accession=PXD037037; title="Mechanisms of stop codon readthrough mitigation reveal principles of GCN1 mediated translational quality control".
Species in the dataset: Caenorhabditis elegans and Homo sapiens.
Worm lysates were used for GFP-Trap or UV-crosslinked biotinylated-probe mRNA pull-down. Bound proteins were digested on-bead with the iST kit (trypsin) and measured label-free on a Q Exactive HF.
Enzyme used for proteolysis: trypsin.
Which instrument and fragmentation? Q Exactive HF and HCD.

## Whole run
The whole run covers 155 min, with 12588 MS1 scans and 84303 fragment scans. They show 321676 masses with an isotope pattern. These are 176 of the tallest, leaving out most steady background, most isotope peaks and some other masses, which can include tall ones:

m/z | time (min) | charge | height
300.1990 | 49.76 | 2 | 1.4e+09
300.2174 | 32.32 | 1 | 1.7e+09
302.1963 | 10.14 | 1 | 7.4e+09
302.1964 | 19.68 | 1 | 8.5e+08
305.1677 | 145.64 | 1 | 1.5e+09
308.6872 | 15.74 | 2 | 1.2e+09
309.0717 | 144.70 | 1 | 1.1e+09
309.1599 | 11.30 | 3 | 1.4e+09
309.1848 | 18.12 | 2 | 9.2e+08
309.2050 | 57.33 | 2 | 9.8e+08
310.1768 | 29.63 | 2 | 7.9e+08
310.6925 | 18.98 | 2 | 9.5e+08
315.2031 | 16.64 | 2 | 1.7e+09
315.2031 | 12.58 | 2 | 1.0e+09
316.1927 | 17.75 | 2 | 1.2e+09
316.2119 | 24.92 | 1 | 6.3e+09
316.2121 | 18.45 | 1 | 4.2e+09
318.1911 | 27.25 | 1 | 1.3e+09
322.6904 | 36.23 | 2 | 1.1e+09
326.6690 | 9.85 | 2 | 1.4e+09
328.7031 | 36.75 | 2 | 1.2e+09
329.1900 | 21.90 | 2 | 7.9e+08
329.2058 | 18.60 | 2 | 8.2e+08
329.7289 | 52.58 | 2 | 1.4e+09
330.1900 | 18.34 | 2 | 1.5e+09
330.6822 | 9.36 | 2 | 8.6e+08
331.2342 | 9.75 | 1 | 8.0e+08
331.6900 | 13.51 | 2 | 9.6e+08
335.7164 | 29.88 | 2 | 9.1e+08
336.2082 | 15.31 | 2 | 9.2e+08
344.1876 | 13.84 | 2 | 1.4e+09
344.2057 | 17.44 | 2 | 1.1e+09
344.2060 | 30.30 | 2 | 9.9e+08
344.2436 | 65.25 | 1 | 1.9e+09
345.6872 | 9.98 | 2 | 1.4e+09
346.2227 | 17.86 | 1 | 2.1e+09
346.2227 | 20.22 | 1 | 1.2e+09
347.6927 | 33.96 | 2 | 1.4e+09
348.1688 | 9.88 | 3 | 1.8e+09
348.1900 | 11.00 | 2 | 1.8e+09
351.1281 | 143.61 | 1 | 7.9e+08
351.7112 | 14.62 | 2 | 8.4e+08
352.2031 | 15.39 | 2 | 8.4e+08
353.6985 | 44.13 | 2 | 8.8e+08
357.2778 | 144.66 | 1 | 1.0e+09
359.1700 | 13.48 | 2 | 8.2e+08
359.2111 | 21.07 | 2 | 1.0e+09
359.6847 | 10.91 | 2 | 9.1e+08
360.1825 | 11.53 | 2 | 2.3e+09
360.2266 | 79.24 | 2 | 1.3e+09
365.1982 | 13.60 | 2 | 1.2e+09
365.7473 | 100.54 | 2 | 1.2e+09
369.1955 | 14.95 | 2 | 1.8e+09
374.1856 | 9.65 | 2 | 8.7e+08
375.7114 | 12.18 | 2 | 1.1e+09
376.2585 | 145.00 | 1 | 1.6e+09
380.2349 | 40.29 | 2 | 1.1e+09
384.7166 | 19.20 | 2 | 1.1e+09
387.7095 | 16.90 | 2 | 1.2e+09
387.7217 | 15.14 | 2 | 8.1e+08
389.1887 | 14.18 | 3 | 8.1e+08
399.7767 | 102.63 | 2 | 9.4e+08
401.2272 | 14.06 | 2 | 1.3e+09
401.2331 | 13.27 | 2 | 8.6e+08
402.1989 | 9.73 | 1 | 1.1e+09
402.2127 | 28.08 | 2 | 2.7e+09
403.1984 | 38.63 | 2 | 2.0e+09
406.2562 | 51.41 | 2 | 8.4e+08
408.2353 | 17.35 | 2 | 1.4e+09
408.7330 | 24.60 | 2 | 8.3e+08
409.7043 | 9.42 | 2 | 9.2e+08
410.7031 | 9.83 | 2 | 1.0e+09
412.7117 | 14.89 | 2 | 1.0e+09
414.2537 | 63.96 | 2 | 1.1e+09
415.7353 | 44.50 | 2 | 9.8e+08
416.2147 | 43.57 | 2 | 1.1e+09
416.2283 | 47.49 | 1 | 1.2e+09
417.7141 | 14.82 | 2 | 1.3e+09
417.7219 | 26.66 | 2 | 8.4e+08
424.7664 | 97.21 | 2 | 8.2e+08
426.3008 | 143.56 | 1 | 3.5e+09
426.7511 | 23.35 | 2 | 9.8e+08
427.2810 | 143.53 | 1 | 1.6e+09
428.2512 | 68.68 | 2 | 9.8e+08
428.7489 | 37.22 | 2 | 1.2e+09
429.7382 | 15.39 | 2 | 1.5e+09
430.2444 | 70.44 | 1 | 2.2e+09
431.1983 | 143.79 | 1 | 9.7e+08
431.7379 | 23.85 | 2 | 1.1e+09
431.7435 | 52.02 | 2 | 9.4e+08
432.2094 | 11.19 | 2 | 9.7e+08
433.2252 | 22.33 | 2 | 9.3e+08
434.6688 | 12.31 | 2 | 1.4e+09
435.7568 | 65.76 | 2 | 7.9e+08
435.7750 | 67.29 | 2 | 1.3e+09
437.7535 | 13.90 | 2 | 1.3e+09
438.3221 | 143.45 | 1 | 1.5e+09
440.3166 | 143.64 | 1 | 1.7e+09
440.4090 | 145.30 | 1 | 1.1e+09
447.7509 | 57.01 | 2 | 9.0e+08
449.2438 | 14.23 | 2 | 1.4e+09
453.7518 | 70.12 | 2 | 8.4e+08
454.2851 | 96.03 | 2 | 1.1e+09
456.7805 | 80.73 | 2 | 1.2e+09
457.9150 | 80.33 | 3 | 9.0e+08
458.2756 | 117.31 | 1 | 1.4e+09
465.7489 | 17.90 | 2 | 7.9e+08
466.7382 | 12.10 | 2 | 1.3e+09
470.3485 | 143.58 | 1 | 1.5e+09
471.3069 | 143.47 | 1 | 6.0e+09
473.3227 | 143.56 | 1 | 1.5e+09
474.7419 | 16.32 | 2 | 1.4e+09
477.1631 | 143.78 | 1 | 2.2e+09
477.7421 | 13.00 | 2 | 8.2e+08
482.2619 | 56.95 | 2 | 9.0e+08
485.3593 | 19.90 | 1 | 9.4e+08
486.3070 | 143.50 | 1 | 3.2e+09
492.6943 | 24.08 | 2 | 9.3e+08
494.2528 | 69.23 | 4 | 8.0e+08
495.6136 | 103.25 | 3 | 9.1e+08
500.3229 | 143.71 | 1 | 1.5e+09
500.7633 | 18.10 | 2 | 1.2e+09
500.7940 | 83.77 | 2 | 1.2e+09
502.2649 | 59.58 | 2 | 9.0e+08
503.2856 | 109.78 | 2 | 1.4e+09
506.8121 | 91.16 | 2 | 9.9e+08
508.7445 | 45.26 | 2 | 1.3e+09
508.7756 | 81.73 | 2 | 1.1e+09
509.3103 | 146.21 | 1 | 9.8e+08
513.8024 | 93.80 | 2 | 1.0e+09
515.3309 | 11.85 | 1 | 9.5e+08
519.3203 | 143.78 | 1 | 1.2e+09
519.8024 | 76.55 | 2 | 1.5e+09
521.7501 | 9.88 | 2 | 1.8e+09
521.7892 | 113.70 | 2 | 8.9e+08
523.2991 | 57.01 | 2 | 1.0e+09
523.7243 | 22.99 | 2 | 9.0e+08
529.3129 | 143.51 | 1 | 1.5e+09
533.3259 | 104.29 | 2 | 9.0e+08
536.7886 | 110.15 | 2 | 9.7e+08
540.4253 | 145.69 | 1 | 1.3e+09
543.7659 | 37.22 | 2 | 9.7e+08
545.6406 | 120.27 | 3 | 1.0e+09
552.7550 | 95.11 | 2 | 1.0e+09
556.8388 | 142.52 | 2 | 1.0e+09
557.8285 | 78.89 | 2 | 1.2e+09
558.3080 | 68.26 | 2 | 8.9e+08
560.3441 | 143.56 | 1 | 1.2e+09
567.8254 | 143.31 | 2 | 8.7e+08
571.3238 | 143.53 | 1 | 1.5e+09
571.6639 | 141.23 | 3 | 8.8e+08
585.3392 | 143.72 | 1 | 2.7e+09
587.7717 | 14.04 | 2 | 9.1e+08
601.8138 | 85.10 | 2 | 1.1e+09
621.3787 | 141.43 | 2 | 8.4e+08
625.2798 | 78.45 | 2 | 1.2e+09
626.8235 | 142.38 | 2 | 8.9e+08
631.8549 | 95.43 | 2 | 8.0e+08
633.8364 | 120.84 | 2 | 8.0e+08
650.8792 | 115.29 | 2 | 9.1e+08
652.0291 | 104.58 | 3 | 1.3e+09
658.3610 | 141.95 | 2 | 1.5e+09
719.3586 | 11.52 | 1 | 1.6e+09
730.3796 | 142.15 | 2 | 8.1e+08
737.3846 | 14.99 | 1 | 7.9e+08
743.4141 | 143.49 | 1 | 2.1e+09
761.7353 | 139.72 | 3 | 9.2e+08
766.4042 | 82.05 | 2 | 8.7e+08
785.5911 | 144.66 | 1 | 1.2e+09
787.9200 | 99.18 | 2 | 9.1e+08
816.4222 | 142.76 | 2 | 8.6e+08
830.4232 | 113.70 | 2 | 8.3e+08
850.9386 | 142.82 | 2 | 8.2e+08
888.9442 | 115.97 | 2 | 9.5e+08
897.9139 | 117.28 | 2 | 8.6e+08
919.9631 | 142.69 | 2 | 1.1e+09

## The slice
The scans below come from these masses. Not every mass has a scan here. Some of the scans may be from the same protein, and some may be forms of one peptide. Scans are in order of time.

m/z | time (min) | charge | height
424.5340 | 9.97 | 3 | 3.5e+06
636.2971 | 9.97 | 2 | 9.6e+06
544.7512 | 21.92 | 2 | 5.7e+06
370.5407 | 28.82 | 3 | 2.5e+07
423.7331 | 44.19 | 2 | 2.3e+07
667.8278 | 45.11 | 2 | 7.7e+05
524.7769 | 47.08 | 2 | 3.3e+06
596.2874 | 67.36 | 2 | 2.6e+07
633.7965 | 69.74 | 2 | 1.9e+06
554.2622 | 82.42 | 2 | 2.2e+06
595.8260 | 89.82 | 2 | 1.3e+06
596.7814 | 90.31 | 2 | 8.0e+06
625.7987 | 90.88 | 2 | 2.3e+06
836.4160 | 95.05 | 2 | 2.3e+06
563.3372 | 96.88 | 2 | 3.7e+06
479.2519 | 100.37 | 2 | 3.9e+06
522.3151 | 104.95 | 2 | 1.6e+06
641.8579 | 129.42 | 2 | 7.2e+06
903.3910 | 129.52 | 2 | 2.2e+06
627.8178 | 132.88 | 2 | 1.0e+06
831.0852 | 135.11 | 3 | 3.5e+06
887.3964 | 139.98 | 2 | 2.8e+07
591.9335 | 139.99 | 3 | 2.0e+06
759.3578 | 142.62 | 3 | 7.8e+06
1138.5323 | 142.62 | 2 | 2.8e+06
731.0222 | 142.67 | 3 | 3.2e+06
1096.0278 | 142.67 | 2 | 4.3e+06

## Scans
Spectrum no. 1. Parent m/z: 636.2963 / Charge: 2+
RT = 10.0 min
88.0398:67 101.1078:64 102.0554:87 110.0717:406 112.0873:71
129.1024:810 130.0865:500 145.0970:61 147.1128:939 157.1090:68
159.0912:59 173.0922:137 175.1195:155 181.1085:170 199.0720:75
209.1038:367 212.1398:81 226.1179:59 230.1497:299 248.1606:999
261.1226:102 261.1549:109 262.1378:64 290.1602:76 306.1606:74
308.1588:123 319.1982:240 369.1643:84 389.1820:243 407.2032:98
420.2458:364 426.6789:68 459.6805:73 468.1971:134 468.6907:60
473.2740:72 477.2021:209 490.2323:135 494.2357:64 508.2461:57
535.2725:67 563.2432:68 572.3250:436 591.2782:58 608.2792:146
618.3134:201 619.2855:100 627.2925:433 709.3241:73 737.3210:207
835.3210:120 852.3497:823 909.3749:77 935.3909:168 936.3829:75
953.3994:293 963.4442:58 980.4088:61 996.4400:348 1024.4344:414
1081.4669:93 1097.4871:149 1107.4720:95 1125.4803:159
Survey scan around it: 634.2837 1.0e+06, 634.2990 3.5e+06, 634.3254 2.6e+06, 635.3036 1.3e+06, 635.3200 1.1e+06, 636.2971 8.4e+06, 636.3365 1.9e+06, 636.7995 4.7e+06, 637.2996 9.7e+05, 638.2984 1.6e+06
Rank 1: RSYSNEDTATK [99%]
Protein: Probable elongation factor 1-gamma (eef-1G, P54412)
Annotated peaks:
m/z 88.0398: D immonium
m/z 101.1078: K immonium
m/z 102.0554: E immonium
m/z 112.0873: R-NH3 immonium
m/z 129.1024: y1-H2O
m/z 130.0865: y1-NH3
m/z 145.0970: int TA-CO
m/z 147.1128: y1
m/z 173.0922: int TA
m/z 230.1497: y2-H2O
m/z 248.1606: y2
m/z 319.1982: y3
m/z 369.1643: b6 2+
m/z 407.2032: b3
m/z 420.2458: y4
m/z 426.6789: b7 2+
m/z 468.1971: b8-H2O 2+
m/z 468.6907: b8-NH3 2+
m/z 477.2021: b8 2+
m/z 494.2357: b4
m/z 535.2725: y5
m/z 563.2432: b10 2+
m/z 608.2792: b5
m/z 627.2925: p-H2O 2+
m/z 709.3241: a6
m/z 737.3210: b6
m/z 835.3210: b7-NH3
m/z 852.3497: b7
m/z 935.3909: b8-H2O
m/z 953.3994: b8
m/z 996.4400: a9
m/z 1024.4344: b9
m/z 1097.4871: a10
m/z 1107.4720: b10-H2O
m/z 1125.4803: b10

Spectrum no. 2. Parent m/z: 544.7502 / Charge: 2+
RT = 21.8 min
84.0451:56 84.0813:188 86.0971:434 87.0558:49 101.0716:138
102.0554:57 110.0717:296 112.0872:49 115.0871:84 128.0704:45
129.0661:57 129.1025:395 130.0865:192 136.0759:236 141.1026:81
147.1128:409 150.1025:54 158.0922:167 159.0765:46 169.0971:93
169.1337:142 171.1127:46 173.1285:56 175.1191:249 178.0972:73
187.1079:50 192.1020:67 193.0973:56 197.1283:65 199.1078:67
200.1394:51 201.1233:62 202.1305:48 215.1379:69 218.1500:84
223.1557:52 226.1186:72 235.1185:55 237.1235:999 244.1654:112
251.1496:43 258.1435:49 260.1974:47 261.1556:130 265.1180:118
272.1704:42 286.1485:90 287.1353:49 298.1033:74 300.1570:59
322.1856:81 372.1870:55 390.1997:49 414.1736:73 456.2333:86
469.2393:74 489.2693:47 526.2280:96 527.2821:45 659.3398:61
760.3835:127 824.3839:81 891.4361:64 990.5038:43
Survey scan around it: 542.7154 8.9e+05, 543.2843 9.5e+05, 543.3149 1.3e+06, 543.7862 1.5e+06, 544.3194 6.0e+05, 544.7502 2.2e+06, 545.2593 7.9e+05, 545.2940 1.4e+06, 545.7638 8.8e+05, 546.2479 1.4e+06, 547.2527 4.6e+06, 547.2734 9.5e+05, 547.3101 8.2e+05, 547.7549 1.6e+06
Rank 1: TYTSM[+15.9949]VENK [99%]
Protein: ADP-ribosylation factor-related protein 1 (CELE_R186.3, Q22013)
Annotated peaks:
m/z 84.0451: E-H2O immonium
m/z 84.0813: K-NH3 immonium
m/z 87.0558: N immonium
m/z 102.0554: E immonium
m/z 129.1025: y1-H2O
m/z 130.0865: y1-NH3
m/z 136.0759: Y immonium
m/z 147.1128: y1
m/z 237.1235: a2
m/z 261.1556: y2
m/z 265.1180: b2
m/z 372.1870: y3-H2O
m/z 390.1997: y3
m/z 489.2693: y4
m/z 659.3398: y6-CH4SO
m/z 760.3835: y7-CH4SO
m/z 824.3839: y7

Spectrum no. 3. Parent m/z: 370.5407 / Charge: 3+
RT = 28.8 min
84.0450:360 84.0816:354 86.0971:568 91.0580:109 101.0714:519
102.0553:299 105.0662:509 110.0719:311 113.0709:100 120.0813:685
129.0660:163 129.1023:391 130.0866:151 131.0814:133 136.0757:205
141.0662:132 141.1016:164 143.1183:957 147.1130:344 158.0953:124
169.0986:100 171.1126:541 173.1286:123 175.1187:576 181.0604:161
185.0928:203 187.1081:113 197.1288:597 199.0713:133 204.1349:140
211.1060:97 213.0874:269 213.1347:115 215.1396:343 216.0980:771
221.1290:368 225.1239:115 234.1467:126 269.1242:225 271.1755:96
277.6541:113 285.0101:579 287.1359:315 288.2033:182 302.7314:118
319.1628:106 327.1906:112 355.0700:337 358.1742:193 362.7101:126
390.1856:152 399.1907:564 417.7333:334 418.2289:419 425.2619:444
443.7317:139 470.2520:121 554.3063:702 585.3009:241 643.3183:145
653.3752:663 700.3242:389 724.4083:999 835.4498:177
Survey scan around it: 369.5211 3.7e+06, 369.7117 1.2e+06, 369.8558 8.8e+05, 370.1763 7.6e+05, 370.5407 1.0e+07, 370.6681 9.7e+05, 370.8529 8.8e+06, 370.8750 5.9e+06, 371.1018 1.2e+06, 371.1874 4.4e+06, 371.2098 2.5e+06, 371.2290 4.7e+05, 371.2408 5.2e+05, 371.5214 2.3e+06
Rank 1: VASQAVEHIR [99%]
Protein: ABC-type xenobiotic transporter (pgp-2, A0A0K3AQN5)
Annotated peaks:
m/z 84.0450: E-H2O immonium
m/z 86.0971: L/I immonium
m/z 101.0714: Q immonium
m/z 102.0553: E immonium
m/z 110.0719: H immonium
m/z 143.1183: a2
m/z 158.0953: y1-NH3
m/z 171.1126: b2
m/z 175.1187: y1
m/z 213.1347: y3 2+
m/z 269.1242: int ASQ-H2O
m/z 271.1755: y2-NH3
m/z 277.6541: y4 2+
m/z 287.1359: int ASQ
m/z 288.2033: y2
m/z 327.1906: y5 2+
m/z 358.1742: int ASQA
m/z 362.7101: y6 2+
m/z 417.7333: y7-H2O 2+
m/z 418.2289: y7-NH3 2+
m/z 425.2619: y3
m/z 470.2520: y8 2+
m/z 554.3063: y4
m/z 653.3752: y5
m/z 724.4083: y6
m/z 835.4498: y7-NH3

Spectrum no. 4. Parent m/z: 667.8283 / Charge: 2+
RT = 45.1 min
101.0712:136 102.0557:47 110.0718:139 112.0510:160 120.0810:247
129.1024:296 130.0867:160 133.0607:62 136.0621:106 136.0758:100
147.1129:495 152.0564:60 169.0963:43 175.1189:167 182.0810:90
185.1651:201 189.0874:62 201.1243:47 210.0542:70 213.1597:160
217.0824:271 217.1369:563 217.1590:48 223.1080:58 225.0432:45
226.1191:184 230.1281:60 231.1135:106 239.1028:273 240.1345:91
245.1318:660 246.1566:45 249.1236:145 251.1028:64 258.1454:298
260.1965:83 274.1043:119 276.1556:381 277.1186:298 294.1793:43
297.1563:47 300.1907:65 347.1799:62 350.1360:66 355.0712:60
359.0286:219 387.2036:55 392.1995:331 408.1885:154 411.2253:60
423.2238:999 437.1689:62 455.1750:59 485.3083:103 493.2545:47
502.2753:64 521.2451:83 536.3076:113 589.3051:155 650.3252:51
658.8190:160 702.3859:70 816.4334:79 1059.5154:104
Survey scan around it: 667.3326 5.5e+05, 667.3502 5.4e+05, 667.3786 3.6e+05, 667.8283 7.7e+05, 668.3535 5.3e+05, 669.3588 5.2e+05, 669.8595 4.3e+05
Rank 1: QFDQNLSQQAR [90%]
Protein: Uncharacterized protein ZK688.5 (ZK688.5, P34675)
Annotated peaks:
m/z 101.0712: a1
m/z 120.0810: F immonium
m/z 175.1189: y1
m/z 246.1566: y2
m/z 502.2753: y4
m/z 589.3051: y5
m/z 658.8190: p-H2O 2+
m/z 702.3859: y6
m/z 816.4334: y7
m/z 1059.5154: y9

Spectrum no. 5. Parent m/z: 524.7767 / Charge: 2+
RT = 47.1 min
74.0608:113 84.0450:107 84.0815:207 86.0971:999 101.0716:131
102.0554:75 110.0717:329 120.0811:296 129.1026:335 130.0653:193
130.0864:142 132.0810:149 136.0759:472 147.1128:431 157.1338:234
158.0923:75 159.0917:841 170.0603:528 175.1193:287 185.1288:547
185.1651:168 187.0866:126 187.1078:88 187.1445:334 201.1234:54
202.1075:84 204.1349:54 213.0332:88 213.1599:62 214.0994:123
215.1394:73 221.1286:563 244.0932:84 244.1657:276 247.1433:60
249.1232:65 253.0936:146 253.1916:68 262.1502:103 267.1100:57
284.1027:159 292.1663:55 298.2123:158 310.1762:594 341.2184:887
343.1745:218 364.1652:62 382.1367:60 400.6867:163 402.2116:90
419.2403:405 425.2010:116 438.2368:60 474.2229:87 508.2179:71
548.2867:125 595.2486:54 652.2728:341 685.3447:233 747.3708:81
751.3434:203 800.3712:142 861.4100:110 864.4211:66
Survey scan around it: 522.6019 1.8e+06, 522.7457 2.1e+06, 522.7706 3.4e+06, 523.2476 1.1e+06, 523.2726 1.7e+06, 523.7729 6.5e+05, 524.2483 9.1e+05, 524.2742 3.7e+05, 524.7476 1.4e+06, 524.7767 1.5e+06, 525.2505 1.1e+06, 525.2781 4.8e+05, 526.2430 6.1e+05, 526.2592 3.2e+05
Rank 1: IALVGSSGC[+57.0215]GK [75%]; LALVGSSGC[+57.0215]GK [20%]
Protein: ABC-type xenobiotic transporter (pgp-2, A0A0K3AQN5) (or a close relative)
Annotated peaks for the first candidate:
m/z 84.0815: K-NH3 immonium
m/z 86.0971: L/I immonium
m/z 129.1026: y1-H2O
m/z 130.0864: y1-NH3
m/z 147.1128: y1
m/z 157.1338: a2
m/z 185.1288: b2
m/z 187.1078: y2-NH3
m/z 204.1349: y2
m/z 298.2123: b3
m/z 341.2184: int ALVG
m/z 364.1652: y3
m/z 508.2179: y5
m/z 595.2486: y6
m/z 652.2728: y7
m/z 751.3434: y8
m/z 864.4211: y9

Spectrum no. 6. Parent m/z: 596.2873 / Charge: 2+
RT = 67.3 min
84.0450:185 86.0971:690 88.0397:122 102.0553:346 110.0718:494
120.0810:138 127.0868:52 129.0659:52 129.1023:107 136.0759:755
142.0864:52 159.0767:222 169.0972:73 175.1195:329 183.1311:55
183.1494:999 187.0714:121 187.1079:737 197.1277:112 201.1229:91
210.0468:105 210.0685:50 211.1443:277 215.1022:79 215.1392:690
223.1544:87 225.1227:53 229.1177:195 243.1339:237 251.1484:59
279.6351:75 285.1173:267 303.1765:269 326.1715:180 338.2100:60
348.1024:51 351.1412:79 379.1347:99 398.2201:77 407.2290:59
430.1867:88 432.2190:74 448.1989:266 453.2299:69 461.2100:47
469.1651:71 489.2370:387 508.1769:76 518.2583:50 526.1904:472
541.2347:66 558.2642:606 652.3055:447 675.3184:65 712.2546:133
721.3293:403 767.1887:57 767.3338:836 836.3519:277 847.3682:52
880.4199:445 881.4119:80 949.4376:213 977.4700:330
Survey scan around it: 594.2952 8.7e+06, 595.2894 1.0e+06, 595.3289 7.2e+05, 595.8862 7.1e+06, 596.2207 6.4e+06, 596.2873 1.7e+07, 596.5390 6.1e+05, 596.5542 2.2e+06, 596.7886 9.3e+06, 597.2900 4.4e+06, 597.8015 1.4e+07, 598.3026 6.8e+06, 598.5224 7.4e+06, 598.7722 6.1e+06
Rank 1: EIIDYPGNDR [99%]
Protein: ADP-ribosylation factor-related protein 1 (CELE_R186.3, Q22013)
Annotated peaks:
m/z 84.0450: E-H2O immonium
m/z 86.0971: L/I immonium
m/z 88.0397: D immonium
m/z 102.0553: a1
m/z 136.0759: Y immonium
m/z 175.1195: y1
m/z 215.1392: a2
m/z 225.1227: b2-H2O
m/z 243.1339: b2
m/z 279.6351: y5 2+
m/z 338.2100: b3-H2O
m/z 453.2299: b4-H2O
m/z 461.2100: y4
m/z 489.2370: int IDYP
m/z 541.2347: y5-NH3
m/z 558.2642: y5
m/z 721.3293: y6
m/z 836.3519: y7
m/z 949.4376: y8

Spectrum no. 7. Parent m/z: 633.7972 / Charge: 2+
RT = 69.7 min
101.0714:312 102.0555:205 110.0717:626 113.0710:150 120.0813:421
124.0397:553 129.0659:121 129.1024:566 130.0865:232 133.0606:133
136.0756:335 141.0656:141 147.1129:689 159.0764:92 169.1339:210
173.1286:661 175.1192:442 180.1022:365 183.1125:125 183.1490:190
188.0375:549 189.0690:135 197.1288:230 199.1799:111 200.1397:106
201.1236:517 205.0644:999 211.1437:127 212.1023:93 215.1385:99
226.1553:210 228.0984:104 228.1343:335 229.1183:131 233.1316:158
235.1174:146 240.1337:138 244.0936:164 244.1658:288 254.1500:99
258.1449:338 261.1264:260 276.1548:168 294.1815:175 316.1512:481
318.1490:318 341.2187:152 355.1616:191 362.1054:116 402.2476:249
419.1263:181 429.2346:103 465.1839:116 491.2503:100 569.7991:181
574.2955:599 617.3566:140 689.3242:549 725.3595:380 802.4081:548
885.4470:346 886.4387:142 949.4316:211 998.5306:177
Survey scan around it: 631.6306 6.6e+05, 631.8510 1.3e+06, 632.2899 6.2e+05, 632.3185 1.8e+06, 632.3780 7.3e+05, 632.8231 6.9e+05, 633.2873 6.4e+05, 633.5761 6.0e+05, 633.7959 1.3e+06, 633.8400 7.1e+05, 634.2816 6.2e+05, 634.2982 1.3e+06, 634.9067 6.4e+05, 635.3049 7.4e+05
Rank 1: GM[+15.9949]IM[+15.9949]IDGDNIR [99%]
Protein: ABC-type xenobiotic transporter (pgp-2, A0A0K3AQN5)
Annotated peaks:
m/z 141.0656: b2-CH4SO
m/z 175.1192: y1
m/z 205.0644: b2
m/z 254.1500: b3-CH4SO
m/z 318.1490: b3
m/z 402.2476: y3
m/z 465.1839: b4
m/z 574.2955: y5
m/z 689.3242: y6
m/z 802.4081: y7
m/z 885.4470: y8-CH4SO
m/z 998.5306: y9-CH4SO

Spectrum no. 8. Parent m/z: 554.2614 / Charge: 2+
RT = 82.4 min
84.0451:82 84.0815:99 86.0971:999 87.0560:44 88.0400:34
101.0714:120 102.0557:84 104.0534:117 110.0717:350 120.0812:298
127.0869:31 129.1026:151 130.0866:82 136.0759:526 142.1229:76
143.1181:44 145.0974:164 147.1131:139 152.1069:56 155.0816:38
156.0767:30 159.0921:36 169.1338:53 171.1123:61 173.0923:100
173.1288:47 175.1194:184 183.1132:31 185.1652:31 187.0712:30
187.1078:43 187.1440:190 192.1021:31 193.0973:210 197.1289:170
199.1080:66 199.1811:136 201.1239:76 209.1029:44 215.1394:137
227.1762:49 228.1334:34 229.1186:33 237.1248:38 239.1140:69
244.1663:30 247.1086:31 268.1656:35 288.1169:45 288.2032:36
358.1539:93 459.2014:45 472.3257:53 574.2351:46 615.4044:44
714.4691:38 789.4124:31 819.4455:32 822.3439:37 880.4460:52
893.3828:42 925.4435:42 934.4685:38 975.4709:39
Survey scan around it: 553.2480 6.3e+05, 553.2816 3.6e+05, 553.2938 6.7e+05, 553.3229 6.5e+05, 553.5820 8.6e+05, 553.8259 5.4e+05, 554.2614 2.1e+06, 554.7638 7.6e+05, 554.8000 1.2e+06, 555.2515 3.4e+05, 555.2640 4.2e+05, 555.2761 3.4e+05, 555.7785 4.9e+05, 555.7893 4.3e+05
Rank 1: LTATFDTHAM [80%]; anything else [20%]
Protein: Acyl-coenzyme A oxidase acox-1.1 (acox-1.1, O62140), if the peptide is right
Annotated peaks:
m/z 86.0971: L/I immonium
m/z 88.0400: D immonium
m/z 104.0534: M immonium
m/z 110.0717: H immonium
m/z 120.0812: F immonium
m/z 145.0974: int TA-CO
m/z 155.0816: int TA-H2O
m/z 173.0923: int TA
m/z 187.1440: a2
m/z 197.1289: b2-H2O
m/z 209.1029: int HA
m/z 215.1394: b2
m/z 239.1140: int TH
m/z 268.1656: b3-H2O
m/z 358.1539: y3
m/z 459.2014: y4
m/z 822.3439: y7
m/z 893.3828: y8

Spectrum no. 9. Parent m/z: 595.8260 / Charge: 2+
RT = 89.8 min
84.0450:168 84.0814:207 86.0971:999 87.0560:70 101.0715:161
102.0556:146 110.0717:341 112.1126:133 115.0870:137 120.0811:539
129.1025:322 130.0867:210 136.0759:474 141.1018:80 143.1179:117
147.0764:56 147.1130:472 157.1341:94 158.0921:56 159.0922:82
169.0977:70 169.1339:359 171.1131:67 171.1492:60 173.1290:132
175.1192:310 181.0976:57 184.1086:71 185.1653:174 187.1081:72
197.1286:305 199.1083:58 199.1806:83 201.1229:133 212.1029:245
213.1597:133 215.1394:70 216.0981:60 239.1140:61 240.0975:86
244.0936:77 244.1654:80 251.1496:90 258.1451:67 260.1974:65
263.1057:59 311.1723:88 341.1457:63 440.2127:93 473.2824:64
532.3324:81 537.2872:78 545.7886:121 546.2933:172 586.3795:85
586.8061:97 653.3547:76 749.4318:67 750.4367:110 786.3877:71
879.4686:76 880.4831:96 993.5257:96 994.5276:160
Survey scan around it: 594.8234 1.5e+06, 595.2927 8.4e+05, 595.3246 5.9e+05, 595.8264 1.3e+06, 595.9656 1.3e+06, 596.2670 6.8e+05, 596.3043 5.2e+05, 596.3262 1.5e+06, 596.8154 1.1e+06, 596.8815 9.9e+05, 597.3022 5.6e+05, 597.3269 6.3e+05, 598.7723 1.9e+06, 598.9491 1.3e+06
Rank 1: VPNGGITEYIK [99%]
Protein: Acyl-coenzyme A oxidase acox-1.1 (acox-1.1, O62140)
Annotated peaks:
m/z 84.0450: E-H2O immonium
m/z 84.0814: K-NH3 immonium
m/z 86.0971: L/I immonium
m/z 87.0560: N immonium
m/z 102.0556: E immonium
m/z 129.1025: y1-H2O
m/z 130.0867: y1-NH3
m/z 136.0759: Y immonium
m/z 147.1130: y1
m/z 169.1339: a2
m/z 197.1286: b2
m/z 260.1974: y2
m/z 311.1723: b3
m/z 537.2872: y10-H2O 2+
m/z 546.2933: y10 2+
m/z 653.3547: y5
m/z 880.4831: y8
m/z 994.5276: y9

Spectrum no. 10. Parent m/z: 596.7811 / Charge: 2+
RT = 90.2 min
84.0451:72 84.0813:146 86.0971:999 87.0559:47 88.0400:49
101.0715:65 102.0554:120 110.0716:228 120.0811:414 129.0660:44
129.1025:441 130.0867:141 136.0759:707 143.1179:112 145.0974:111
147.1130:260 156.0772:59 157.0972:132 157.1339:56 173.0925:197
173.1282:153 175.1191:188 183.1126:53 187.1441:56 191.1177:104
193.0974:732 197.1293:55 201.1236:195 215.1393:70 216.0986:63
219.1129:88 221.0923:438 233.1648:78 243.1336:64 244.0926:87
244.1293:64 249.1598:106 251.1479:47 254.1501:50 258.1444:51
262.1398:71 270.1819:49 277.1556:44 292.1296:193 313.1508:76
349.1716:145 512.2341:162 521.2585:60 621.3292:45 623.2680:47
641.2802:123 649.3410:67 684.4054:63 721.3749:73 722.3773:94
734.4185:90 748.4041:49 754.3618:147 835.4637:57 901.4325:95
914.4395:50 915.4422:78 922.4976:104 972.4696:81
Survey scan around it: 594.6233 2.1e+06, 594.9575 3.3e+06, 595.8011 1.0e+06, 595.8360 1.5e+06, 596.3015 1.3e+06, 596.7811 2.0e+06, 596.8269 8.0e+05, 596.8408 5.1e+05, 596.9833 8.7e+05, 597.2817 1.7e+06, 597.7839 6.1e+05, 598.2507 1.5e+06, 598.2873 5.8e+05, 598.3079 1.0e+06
Rank 1: GYAFIEYSDK [99%]
Protein: U1 small nuclear ribonucleoprotein 70 kDa (rnp-7, Q09584)
Annotated peaks:
m/z 84.0451: E-H2O immonium
m/z 84.0813: K-NH3 immonium
m/z 86.0971: L/I immonium
m/z 88.0400: D immonium
m/z 102.0554: E immonium
m/z 120.0811: F immonium
m/z 129.1025: y1-H2O
m/z 130.0867: y1-NH3
m/z 136.0759: Y immonium
m/z 147.1130: y1
m/z 191.1177: int AF-CO
m/z 193.0974: a2
m/z 215.1393: int IE-CO
m/z 219.1129: int AF
m/z 221.0923: b2
m/z 243.1336: int IE
m/z 244.1293: y2-H2O
m/z 262.1398: y2
m/z 292.1296: b3
m/z 349.1716: y3
m/z 512.2341: y4
m/z 623.2680: y5-H2O
m/z 641.2802: y5
m/z 754.3618: y6
m/z 901.4325: y7
m/z 972.4696: y8

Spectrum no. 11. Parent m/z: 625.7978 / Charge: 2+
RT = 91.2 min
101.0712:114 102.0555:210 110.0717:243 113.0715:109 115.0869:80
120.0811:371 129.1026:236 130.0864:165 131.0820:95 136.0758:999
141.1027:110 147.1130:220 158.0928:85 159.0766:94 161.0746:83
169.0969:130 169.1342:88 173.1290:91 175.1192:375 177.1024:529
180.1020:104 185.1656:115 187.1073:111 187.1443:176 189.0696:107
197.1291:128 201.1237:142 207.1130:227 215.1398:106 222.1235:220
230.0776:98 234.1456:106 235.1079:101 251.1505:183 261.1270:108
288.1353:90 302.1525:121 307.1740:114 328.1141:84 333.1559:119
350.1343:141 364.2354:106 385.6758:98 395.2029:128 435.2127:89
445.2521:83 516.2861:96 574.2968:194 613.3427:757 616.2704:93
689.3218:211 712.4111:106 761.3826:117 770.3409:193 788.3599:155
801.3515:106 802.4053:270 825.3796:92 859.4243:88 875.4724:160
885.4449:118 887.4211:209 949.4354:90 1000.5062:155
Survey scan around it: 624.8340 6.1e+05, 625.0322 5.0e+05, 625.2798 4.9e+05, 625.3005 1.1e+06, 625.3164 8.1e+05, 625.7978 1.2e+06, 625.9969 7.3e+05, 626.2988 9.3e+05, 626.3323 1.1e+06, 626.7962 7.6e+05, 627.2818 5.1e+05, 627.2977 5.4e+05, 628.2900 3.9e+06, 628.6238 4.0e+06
Compared with scan 7, the neutral mass is about 16.00 Da lighter. The peaks in common include scan 7's y1, y5, y6 and y7. Moved by the same mass: scan 7's b2 to 189.0696, b3 to 302.1525.
Rank 1: GMIM[+15.9949]IDGDNIR [90%]
Protein: ABC-type xenobiotic transporter (pgp-2, A0A0K3AQN5)
Annotated peaks:
m/z 158.0928: y1-NH3
m/z 161.0746: a2
m/z 175.1192: y1
m/z 189.0696: b2
m/z 302.1525: b3
m/z 574.2968: y5
m/z 689.3218: y6
m/z 802.4053: y7
m/z 885.4449: y8-CH4SO
m/z 949.4354: y8
Probably co-isolated: DRTGADATVIYVPAAGAAR [z=3] - y5 445.2521, y6 516.2861, y7 613.3427, b6 616.2704, y8 712.4111, y9 875.4724, b9 887.4211, b10 1000.5062

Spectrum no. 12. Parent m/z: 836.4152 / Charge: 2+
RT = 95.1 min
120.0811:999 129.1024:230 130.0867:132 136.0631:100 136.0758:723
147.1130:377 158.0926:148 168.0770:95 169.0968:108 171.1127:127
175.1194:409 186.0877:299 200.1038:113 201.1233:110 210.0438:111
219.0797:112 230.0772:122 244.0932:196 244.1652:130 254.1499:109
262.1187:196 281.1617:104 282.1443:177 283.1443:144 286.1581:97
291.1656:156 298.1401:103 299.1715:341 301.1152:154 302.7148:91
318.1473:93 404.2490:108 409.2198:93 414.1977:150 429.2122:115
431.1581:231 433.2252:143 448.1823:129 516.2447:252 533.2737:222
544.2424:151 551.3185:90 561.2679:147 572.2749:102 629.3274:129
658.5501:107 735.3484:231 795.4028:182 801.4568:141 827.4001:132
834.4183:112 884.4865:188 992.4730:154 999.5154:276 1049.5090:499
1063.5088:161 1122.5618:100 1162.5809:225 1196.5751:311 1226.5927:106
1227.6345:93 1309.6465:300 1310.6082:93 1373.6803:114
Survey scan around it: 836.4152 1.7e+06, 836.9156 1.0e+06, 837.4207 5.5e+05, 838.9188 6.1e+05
Rank 1: QGIFYDM[+15.9949]TQAQVVR [90%]
Protein: ABC-type xenobiotic transporter (pgp-2, A0A0K3AQN5)
Annotated peaks:
m/z 120.0811: F immonium
m/z 136.0758: Y immonium
m/z 158.0926: a2
m/z 168.0770: b2-H2O
m/z 175.1194: y1
m/z 186.0877: b2
m/z 281.1617: b3-H2O
m/z 282.1443: b3-NH3
m/z 299.1715: b3
m/z 429.2122: b4-NH3
m/z 801.4568: y7
m/z 827.4001: p-H2O 2+
m/z 1063.5088: y9
m/z 1162.5809: y10-CH4SO
m/z 1226.5927: y10
m/z 1309.6465: y11-CH4SO

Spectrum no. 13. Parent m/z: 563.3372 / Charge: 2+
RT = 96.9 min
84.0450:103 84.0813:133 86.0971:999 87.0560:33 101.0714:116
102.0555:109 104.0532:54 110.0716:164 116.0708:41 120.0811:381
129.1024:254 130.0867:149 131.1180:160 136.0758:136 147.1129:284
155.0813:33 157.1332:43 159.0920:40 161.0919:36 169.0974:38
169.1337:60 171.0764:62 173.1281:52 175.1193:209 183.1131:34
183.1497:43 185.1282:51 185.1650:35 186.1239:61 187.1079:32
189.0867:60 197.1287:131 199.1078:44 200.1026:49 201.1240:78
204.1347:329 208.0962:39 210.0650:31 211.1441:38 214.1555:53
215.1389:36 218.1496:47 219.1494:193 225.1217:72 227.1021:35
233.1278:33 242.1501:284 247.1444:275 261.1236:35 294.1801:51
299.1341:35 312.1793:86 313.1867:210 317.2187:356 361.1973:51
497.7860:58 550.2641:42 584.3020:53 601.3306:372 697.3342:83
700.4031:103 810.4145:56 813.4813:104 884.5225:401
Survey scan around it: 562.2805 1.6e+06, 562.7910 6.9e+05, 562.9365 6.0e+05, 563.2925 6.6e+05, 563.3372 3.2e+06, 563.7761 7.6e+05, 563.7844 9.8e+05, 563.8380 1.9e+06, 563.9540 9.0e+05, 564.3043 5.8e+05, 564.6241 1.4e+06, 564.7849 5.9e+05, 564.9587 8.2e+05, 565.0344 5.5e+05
Rank 1: IQALVPSIER [99%]
Protein: Uncharacterized protein ZK688.5 (ZK688.5, P34675)
Annotated peaks:
m/z 84.0450: E-H2O immonium
m/z 86.0971: L/I immonium
m/z 101.0714: Q immonium
m/z 102.0555: E immonium
m/z 175.1193: y1
m/z 214.1555: a2
m/z 225.1217: b2-NH3
m/z 242.1501: b2
m/z 313.1867: b3
m/z 497.7860: y9-H2O 2+
m/z 584.3020: y5-NH3
m/z 601.3306: y5
m/z 700.4031: y6
m/z 813.4813: y7
m/z 884.5225: y8

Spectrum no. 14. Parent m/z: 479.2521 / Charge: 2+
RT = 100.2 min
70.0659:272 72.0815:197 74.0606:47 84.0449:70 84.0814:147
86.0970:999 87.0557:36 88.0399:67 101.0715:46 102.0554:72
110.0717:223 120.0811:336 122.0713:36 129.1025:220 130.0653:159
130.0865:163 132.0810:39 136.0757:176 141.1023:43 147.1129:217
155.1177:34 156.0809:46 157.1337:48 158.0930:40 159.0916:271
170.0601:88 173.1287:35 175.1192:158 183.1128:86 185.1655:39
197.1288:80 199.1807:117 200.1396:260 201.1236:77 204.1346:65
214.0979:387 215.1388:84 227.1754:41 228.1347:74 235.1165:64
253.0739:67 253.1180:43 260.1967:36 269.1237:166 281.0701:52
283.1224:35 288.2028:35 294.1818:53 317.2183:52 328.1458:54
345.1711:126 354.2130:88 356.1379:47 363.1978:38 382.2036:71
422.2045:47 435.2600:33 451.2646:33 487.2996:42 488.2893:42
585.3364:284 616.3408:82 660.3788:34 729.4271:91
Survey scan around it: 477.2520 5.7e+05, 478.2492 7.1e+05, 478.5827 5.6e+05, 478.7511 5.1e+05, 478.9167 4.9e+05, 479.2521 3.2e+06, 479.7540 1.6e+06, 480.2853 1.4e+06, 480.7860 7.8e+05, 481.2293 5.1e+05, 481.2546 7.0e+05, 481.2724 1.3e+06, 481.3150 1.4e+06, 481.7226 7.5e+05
Rank 1: WWPGNLGK [99%]
Protein: Acyl-coenzyme A oxidase acox-1.1 (acox-1.1, O62140)
Annotated peaks:
m/z 70.0659: P immonium
m/z 84.0814: K-NH3 immonium
m/z 86.0970: L/I immonium
m/z 87.0557: N immonium
m/z 129.1025: y1-H2O
m/z 130.0865: y1-NH3
m/z 147.1129: y1
m/z 159.0916: W immonium
m/z 204.1346: y2
m/z 269.1237: int PGN
m/z 317.2183: y3
m/z 345.1711: a2
m/z 585.3364: y6

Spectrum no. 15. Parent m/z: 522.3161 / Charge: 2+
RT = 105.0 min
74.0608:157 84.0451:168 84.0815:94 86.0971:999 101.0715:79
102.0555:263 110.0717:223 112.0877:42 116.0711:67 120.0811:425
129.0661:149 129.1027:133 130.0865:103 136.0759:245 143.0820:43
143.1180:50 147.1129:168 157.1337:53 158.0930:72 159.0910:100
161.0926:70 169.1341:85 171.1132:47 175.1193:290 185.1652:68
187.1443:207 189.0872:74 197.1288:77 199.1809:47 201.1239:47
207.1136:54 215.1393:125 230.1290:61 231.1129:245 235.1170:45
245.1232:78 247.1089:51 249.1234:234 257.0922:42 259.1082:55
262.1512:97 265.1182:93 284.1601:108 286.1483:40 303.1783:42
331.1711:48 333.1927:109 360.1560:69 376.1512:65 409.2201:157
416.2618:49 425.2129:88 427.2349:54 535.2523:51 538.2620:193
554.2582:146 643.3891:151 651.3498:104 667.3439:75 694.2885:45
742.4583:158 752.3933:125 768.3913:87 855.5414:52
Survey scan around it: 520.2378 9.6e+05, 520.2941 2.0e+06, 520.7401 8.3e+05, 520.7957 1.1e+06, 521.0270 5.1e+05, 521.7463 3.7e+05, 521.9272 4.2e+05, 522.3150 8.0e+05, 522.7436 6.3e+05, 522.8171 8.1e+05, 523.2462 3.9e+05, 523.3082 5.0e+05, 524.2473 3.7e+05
Rank 1: STIVNLLQR [99%]
Protein: ABC-type xenobiotic transporter (pgp-2, A0A0K3AQN5)
Annotated peaks:
m/z 74.0608: T immonium
m/z 84.0451: Q-NH3 immonium
m/z 86.0971: L/I immonium
m/z 101.0715: Q immonium
m/z 112.0877: R-NH3 immonium
m/z 158.0930: y1-NH3
m/z 161.0926: a2
m/z 175.1193: y1
m/z 189.0872: b2
m/z 284.1601: b3-H2O
m/z 286.1483: y2-NH3
m/z 303.1783: y2
m/z 416.2618: y3
m/z 643.3891: y5
m/z 742.4583: y6
m/z 855.5414: y7

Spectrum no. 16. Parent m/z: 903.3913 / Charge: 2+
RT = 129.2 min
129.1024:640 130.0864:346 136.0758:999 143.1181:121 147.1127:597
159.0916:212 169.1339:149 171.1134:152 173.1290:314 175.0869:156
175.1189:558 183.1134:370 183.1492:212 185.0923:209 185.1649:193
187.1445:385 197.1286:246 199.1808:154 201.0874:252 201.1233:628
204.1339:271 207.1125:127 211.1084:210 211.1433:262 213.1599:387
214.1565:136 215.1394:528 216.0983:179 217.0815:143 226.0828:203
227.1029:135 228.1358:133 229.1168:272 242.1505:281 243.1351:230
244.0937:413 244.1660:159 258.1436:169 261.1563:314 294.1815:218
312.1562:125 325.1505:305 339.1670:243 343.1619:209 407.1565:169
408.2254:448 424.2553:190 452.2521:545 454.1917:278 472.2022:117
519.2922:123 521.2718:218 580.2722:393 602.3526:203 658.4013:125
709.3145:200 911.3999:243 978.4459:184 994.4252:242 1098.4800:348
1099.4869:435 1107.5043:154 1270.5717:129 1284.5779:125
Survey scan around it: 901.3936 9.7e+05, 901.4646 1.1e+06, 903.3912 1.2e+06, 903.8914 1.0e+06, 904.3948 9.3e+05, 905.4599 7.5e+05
Rank 1: EVNEYLM[+15.9949]W[+15.9949]EGDFGGK [90%]
Protein: Probable elongation factor 1-gamma (eef-1G, P54412)
Annotated peaks:
m/z 129.1024: y1-H2O
m/z 130.0864: y1-NH3
m/z 136.0758: Y immonium
m/z 147.1127: y1
m/z 159.0916: W immonium
m/z 201.1233: a2
m/z 204.1339: y2
m/z 211.1084: b2-H2O
m/z 229.1168: b2
m/z 261.1563: y3
m/z 325.1505: b3-H2O
m/z 343.1619: b3
m/z 407.1565: int NEY
m/z 408.2254: y4
m/z 454.1917: b4-H2O
m/z 472.2022: b4
m/z 580.2722: y6
m/z 709.3145: y7
m/z 911.3999: y8
m/z 994.4252: y9-CH4SO
m/z 1107.5043: y10-CH4SO
m/z 1270.5717: y11-CH4SO

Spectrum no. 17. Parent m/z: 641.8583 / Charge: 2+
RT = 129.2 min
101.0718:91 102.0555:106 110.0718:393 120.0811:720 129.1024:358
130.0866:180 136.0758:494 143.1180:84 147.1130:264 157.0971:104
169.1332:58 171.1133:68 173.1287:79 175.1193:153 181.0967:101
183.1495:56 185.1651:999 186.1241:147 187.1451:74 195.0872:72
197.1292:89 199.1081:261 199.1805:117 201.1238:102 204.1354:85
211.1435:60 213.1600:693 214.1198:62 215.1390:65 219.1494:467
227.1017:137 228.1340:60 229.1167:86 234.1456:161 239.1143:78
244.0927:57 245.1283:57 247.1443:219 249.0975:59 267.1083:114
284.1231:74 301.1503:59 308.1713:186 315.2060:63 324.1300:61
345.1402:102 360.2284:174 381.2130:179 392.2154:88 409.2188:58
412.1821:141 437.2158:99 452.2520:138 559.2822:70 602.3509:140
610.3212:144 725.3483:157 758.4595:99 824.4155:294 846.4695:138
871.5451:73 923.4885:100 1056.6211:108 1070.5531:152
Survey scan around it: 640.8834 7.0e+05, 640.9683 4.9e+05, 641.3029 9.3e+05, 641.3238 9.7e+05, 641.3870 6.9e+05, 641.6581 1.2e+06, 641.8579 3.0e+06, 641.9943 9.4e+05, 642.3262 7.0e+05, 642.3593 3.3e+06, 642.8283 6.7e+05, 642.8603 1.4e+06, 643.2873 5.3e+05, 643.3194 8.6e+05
Rank 1: IVFVVDSAAFSK [99%]
Protein: ADP-ribosylation factor-related protein 1 (CELE_R186.3, Q22013)
Annotated peaks:
m/z 120.0811: F immonium
m/z 129.1024: y1-H2O
m/z 130.0866: y1-NH3
m/z 147.1130: y1
m/z 185.1651: a2
m/z 213.1600: b2
m/z 219.1494: int VF-CO
m/z 234.1456: y2
m/z 247.1443: int VF
m/z 345.1402: int DSAA
m/z 360.2284: b3
m/z 381.2130: y3
m/z 452.2520: y4
m/z 610.3212: y6
m/z 725.3483: y7
m/z 824.4155: y8
m/z 923.4885: y9
m/z 1070.5531: y10

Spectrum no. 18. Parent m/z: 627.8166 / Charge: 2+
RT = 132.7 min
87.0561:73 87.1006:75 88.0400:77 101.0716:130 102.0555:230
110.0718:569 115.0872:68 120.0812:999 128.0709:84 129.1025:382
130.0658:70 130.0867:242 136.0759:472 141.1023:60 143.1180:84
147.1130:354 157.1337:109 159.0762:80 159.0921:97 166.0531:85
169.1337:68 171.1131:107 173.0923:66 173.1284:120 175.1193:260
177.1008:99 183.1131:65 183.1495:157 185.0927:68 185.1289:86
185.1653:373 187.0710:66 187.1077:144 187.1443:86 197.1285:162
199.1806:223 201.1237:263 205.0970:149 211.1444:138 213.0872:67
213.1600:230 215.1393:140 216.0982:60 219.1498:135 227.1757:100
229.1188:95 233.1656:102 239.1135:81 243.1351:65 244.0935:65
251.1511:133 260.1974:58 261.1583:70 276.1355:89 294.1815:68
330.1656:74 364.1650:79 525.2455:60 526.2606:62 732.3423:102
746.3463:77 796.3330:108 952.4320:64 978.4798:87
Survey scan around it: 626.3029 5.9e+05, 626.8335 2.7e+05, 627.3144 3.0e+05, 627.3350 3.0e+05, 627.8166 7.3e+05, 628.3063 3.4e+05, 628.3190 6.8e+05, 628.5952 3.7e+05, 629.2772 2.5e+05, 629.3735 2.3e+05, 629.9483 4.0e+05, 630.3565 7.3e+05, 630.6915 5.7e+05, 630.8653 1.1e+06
Rank 1: VLFVGLM[+15.9949]DC[+57.0215]GK [90%]
Protein: ADP-ribosylation factor-related protein 1 (CELE_R186.3, Q22013)
Annotated peaks:
m/z 88.0400: D immonium
m/z 120.0812: F immonium
m/z 129.1025: y1-H2O
m/z 130.0867: y1-NH3
m/z 147.1130: y1
m/z 185.1653: a2
m/z 187.1077: y2-NH3
m/z 213.1600: b2
m/z 364.1650: y3
m/z 796.3330: y7

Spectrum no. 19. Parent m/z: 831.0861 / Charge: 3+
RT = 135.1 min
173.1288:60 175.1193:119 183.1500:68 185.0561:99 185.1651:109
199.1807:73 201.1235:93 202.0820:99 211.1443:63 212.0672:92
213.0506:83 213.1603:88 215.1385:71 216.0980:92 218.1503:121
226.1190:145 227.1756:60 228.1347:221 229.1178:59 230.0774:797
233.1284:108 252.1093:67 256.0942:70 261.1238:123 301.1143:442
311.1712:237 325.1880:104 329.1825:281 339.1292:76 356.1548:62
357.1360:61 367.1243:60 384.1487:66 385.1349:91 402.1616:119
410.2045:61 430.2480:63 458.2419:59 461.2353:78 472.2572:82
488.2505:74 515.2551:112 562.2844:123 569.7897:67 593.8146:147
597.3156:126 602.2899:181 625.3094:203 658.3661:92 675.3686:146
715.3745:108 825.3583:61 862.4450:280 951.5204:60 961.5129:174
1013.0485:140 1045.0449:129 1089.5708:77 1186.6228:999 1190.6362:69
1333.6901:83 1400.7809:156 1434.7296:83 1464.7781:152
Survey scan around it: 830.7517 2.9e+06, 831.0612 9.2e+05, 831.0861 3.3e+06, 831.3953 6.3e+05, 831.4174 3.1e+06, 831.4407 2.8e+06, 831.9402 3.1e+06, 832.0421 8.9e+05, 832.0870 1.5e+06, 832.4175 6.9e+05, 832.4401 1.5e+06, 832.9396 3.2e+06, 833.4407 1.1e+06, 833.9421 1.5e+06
Rank 1: none found

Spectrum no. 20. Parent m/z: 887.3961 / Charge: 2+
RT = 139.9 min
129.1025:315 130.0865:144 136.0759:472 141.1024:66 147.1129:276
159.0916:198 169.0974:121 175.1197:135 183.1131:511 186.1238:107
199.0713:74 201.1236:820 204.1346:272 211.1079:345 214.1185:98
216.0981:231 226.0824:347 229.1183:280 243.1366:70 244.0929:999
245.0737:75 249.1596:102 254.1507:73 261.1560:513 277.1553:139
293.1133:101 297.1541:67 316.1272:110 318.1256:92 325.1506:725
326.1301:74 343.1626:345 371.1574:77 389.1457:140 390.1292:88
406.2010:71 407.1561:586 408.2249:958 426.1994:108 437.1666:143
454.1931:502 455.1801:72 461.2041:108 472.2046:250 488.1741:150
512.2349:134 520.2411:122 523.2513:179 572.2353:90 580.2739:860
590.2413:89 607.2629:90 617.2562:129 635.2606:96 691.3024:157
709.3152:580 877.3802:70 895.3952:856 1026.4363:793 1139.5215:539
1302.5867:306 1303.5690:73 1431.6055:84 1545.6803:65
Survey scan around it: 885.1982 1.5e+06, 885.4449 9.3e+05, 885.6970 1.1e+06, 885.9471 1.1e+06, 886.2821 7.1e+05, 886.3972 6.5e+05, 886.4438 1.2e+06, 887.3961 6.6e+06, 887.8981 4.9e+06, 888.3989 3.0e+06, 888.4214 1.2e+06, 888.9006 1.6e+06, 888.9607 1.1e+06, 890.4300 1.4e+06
Compared with scan 16, this peptide measures about 31.99 Da lighter. Shared peaks include that scan's b3, b4, y1, y2, y3, y4, y6 and y7.
Rank 1: EVNEYLMWEGDFGGK [99%]
Protein: Probable elongation factor 1-gamma (eef-1G, P54412)
Annotated peaks:
m/z 129.1025: y1-H2O
m/z 130.0865: y1-NH3
m/z 136.0759: Y immonium
m/z 147.1129: y1
m/z 159.0916: W immonium
m/z 186.1238: y2-H2O
m/z 201.1236: a2
m/z 204.1346: y2
m/z 211.1079: b2-H2O
m/z 214.1185: int VN
m/z 216.0981: int NE-CO
m/z 226.0824: int NE-H2O
m/z 229.1183: b2
m/z 244.0929: int NE
m/z 249.1596: int YL-CO
m/z 261.1560: y3
m/z 277.1553: int YL
m/z 293.1133: int EY
m/z 316.1272: int WE
m/z 318.1256: int MW
m/z 325.1506: b3-H2O
m/z 343.1626: b3
m/z 389.1457: int NEY-H2O
m/z 406.2010: int EYL
m/z 407.1561: int NEY
m/z 408.2249: y4
m/z 454.1931: b4-H2O
m/z 455.1801: b4-NH3
m/z 472.2046: b4
m/z 520.2411: int NEYL
m/z 523.2513: y5
m/z 580.2739: y6
m/z 617.2562: b5-H2O
m/z 691.3024: y7-H2O
m/z 709.3152: y7
m/z 877.3802: y8-H2O
m/z 895.3952: y8
m/z 1026.4363: y9
m/z 1139.5215: y10
m/z 1302.5867: y11
m/z 1545.6803: y13

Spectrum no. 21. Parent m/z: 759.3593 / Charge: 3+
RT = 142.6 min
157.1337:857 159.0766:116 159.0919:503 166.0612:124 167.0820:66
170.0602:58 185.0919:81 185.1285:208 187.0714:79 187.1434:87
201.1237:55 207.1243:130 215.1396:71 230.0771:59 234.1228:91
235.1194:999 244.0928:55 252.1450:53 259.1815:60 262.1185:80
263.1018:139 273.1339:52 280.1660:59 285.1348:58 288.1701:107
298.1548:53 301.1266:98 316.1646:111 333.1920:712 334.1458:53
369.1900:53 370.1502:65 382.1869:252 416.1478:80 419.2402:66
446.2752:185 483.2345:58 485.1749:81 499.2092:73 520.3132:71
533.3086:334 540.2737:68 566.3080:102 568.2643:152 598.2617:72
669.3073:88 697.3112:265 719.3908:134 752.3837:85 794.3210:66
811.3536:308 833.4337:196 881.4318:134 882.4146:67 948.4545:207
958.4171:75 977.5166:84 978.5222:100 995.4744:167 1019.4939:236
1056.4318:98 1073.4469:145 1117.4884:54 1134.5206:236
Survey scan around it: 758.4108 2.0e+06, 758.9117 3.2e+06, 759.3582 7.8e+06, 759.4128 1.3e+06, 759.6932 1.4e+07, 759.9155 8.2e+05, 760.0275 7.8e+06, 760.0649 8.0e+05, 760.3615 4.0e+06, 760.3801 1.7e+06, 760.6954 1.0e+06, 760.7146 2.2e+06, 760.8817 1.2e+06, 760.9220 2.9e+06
Rank 1: AIPHFWENFDADNWSIWK [99%]
Protein: Probable elongation factor 1-gamma (eef-1G, P54412)
Annotated peaks:
m/z 157.1337: a2
m/z 159.0766: int DA-CO
m/z 159.0919: W immonium
m/z 185.1285: b2
m/z 187.0714: int DA
m/z 201.1237: int SI
m/z 207.1243: int PH-CO
m/z 230.0771: int DN
m/z 234.1228: int NF-CO
m/z 235.1194: int PH
m/z 244.0928: int EN
m/z 262.1185: int NF
m/z 263.1018: int FD
m/z 285.1348: int HF
m/z 316.1646: y2-NH3
m/z 333.1920: y2
m/z 382.1869: int PHF
m/z 419.2402: b4
m/z 446.2752: y3
m/z 533.3086: y4
m/z 566.3080: b5
m/z 568.2643: int PHFW
m/z 697.3112: int PHFWE
m/z 719.3908: y5
m/z 752.3837: b6
m/z 811.3536: int PHFWEN
m/z 833.4337: y6
m/z 881.4318: b7
m/z 948.4545: y7
m/z 995.4744: b8
m/z 1019.4939: y8
m/z 1117.4884: y9-NH3
m/z 1134.5206: y9

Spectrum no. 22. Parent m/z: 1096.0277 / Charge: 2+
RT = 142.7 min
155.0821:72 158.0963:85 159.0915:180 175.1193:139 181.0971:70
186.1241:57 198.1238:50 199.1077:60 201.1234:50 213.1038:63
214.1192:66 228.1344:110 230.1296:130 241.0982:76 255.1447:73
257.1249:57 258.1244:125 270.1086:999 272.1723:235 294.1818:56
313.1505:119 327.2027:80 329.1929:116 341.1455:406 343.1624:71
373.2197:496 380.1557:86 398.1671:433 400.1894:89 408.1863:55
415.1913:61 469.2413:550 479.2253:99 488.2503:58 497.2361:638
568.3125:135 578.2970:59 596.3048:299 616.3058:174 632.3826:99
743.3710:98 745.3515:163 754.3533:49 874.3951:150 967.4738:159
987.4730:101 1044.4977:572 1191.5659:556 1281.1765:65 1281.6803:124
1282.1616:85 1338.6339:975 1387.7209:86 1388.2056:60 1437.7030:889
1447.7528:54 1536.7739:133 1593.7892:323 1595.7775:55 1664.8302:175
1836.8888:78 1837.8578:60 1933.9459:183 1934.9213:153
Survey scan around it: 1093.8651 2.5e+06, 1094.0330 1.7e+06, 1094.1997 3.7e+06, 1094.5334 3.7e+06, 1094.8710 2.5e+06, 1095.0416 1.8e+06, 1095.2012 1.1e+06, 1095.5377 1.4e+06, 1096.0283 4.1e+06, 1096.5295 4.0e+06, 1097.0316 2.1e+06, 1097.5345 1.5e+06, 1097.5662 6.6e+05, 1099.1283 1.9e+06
Rank 1: WAPGDAGVVFFGLEEQDTPR [99%]
Protein: acylaminoacyl-peptidase (dpf-5, Q9TYX1)
Annotated peaks:
m/z 155.0821: int PG
m/z 159.0915: W immonium
m/z 175.1193: y1
m/z 181.0971: int TP-H2O
m/z 199.1077: int TP
m/z 228.1344: int AGV
m/z 230.1296: a2
m/z 255.1447: y2-NH3
m/z 258.1244: b2
m/z 270.1086: int PGD
m/z 272.1723: y2
m/z 327.2027: int AGVV
m/z 341.1455: int APGD
m/z 343.1624: int DAGV
m/z 373.2197: y3
m/z 398.1671: int PGDAG
m/z 488.2503: y4
m/z 497.2361: int PGDAGV
m/z 616.3058: y5
m/z 745.3515: y6
m/z 754.3533: b8
m/z 874.3951: y7
m/z 967.4738: y18 2+
m/z 987.4730: y8
m/z 1044.4977: y9
m/z 1191.5659: y10
m/z 1338.6339: y11
m/z 1437.7030: y12
m/z 1536.7739: y13
m/z 1593.7892: y14
m/z 1664.8302: y15
m/z 1836.8888: y17
m/z 1933.9459: y18

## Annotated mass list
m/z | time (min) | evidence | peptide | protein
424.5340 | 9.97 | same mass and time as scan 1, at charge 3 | RSYSNEDTATK | eef-1G
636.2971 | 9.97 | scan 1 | RSYSNEDTATK | eef-1G
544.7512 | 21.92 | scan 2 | TYTSM[+15.9949]VENK | ADP-ribosylation factor-related protein 1 (Q22013)
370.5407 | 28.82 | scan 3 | VASQAVEHIR | pgp-2
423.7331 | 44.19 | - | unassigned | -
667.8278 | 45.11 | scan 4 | QFDQNLSQQAR | ZK688.5
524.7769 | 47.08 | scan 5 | IALVGSSGC[+57.0215]GK (I or L uncertain) | pgp-2 (or a close relative)
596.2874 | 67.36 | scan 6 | EIIDYPGNDR | ADP-ribosylation factor-related protein 1 (Q22013)
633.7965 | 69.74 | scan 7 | GM[+15.9949]IM[+15.9949]IDGDNIR | pgp-2
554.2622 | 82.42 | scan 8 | LTATFDTHAM (uncertain) | acox-1.1, if the peptide is right
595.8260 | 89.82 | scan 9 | VPNGGITEYIK | acox-1.1
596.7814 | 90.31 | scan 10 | GYAFIEYSDK | rnp-7
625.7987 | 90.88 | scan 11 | GMIM[+15.9949]IDGDNIR | pgp-2
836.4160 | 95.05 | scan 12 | QGIFYDM[+15.9949]TQAQVVR | pgp-2
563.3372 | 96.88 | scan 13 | IQALVPSIER | ZK688.5
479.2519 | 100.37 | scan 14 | WWPGNLGK | acox-1.1
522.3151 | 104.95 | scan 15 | STIVNLLQR | pgp-2
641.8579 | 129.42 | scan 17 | IVFVVDSAAFSK | ADP-ribosylation factor-related protein 1 (Q22013)
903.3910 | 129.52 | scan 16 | EVNEYLM[+15.9949]W[+15.9949]EGDFGGK | eef-1G
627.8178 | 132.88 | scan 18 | VLFVGLM[+15.9949]DC[+57.0215]GK | ADP-ribosylation factor-related protein 1 (Q22013)
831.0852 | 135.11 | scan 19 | unassigned | -
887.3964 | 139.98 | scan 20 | EVNEYLMWEGDFGGK | eef-1G
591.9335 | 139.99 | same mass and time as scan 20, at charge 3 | EVNEYLMWEGDFGGK | eef-1G
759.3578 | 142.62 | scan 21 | AIPHFWENFDADNWSIWK | eef-1G
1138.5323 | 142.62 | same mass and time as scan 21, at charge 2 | AIPHFWENFDADNWSIWK | eef-1G
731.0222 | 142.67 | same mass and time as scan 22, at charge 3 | WAPGDAGVVFFGLEEQDTPR | dpf-5
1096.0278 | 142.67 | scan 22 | WAPGDAGVVFFGLEEQDTPR | dpf-5

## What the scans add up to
- Scans 1, 16, 20 and 21: 3 peptides of Probable elongation factor 1-gamma (eef-1G, P54412). These scans cover residues 258-286 and 375-389 of its 398 residues.
- Scans 2, 6, 17 and 18: 4 peptides of ADP-ribosylation factor-related protein 1 (CELE_R186.3, Q22013). These scans cover residues 41-51, 71-79, 90-99 and 117-128 of its 240 residues.
- Scans 3, 5, 7, 11, 12 and 15: 5 peptides of ABC-type xenobiotic transporter (pgp-2, A0A0K3AQN5). These scans cover residues 430-449, 626-639, 914-923 and 1109-1119 of its 1296 residues. 1 of the peptides could also come from a close relative.
- Scans 4 and 13: 2 peptides of Uncharacterized protein ZK688.5 (ZK688.5, P34675). These scans cover residues 319-329 and 1128-1137 of its 1620 residues.
- Scans 9 and 14: 2 peptides of Acyl-coenzyme A oxidase acox-1.1 (acox-1.1, O62140). These scans cover residues 188-195 and 483-493 of its 674 residues. Scan 8 may belong here too.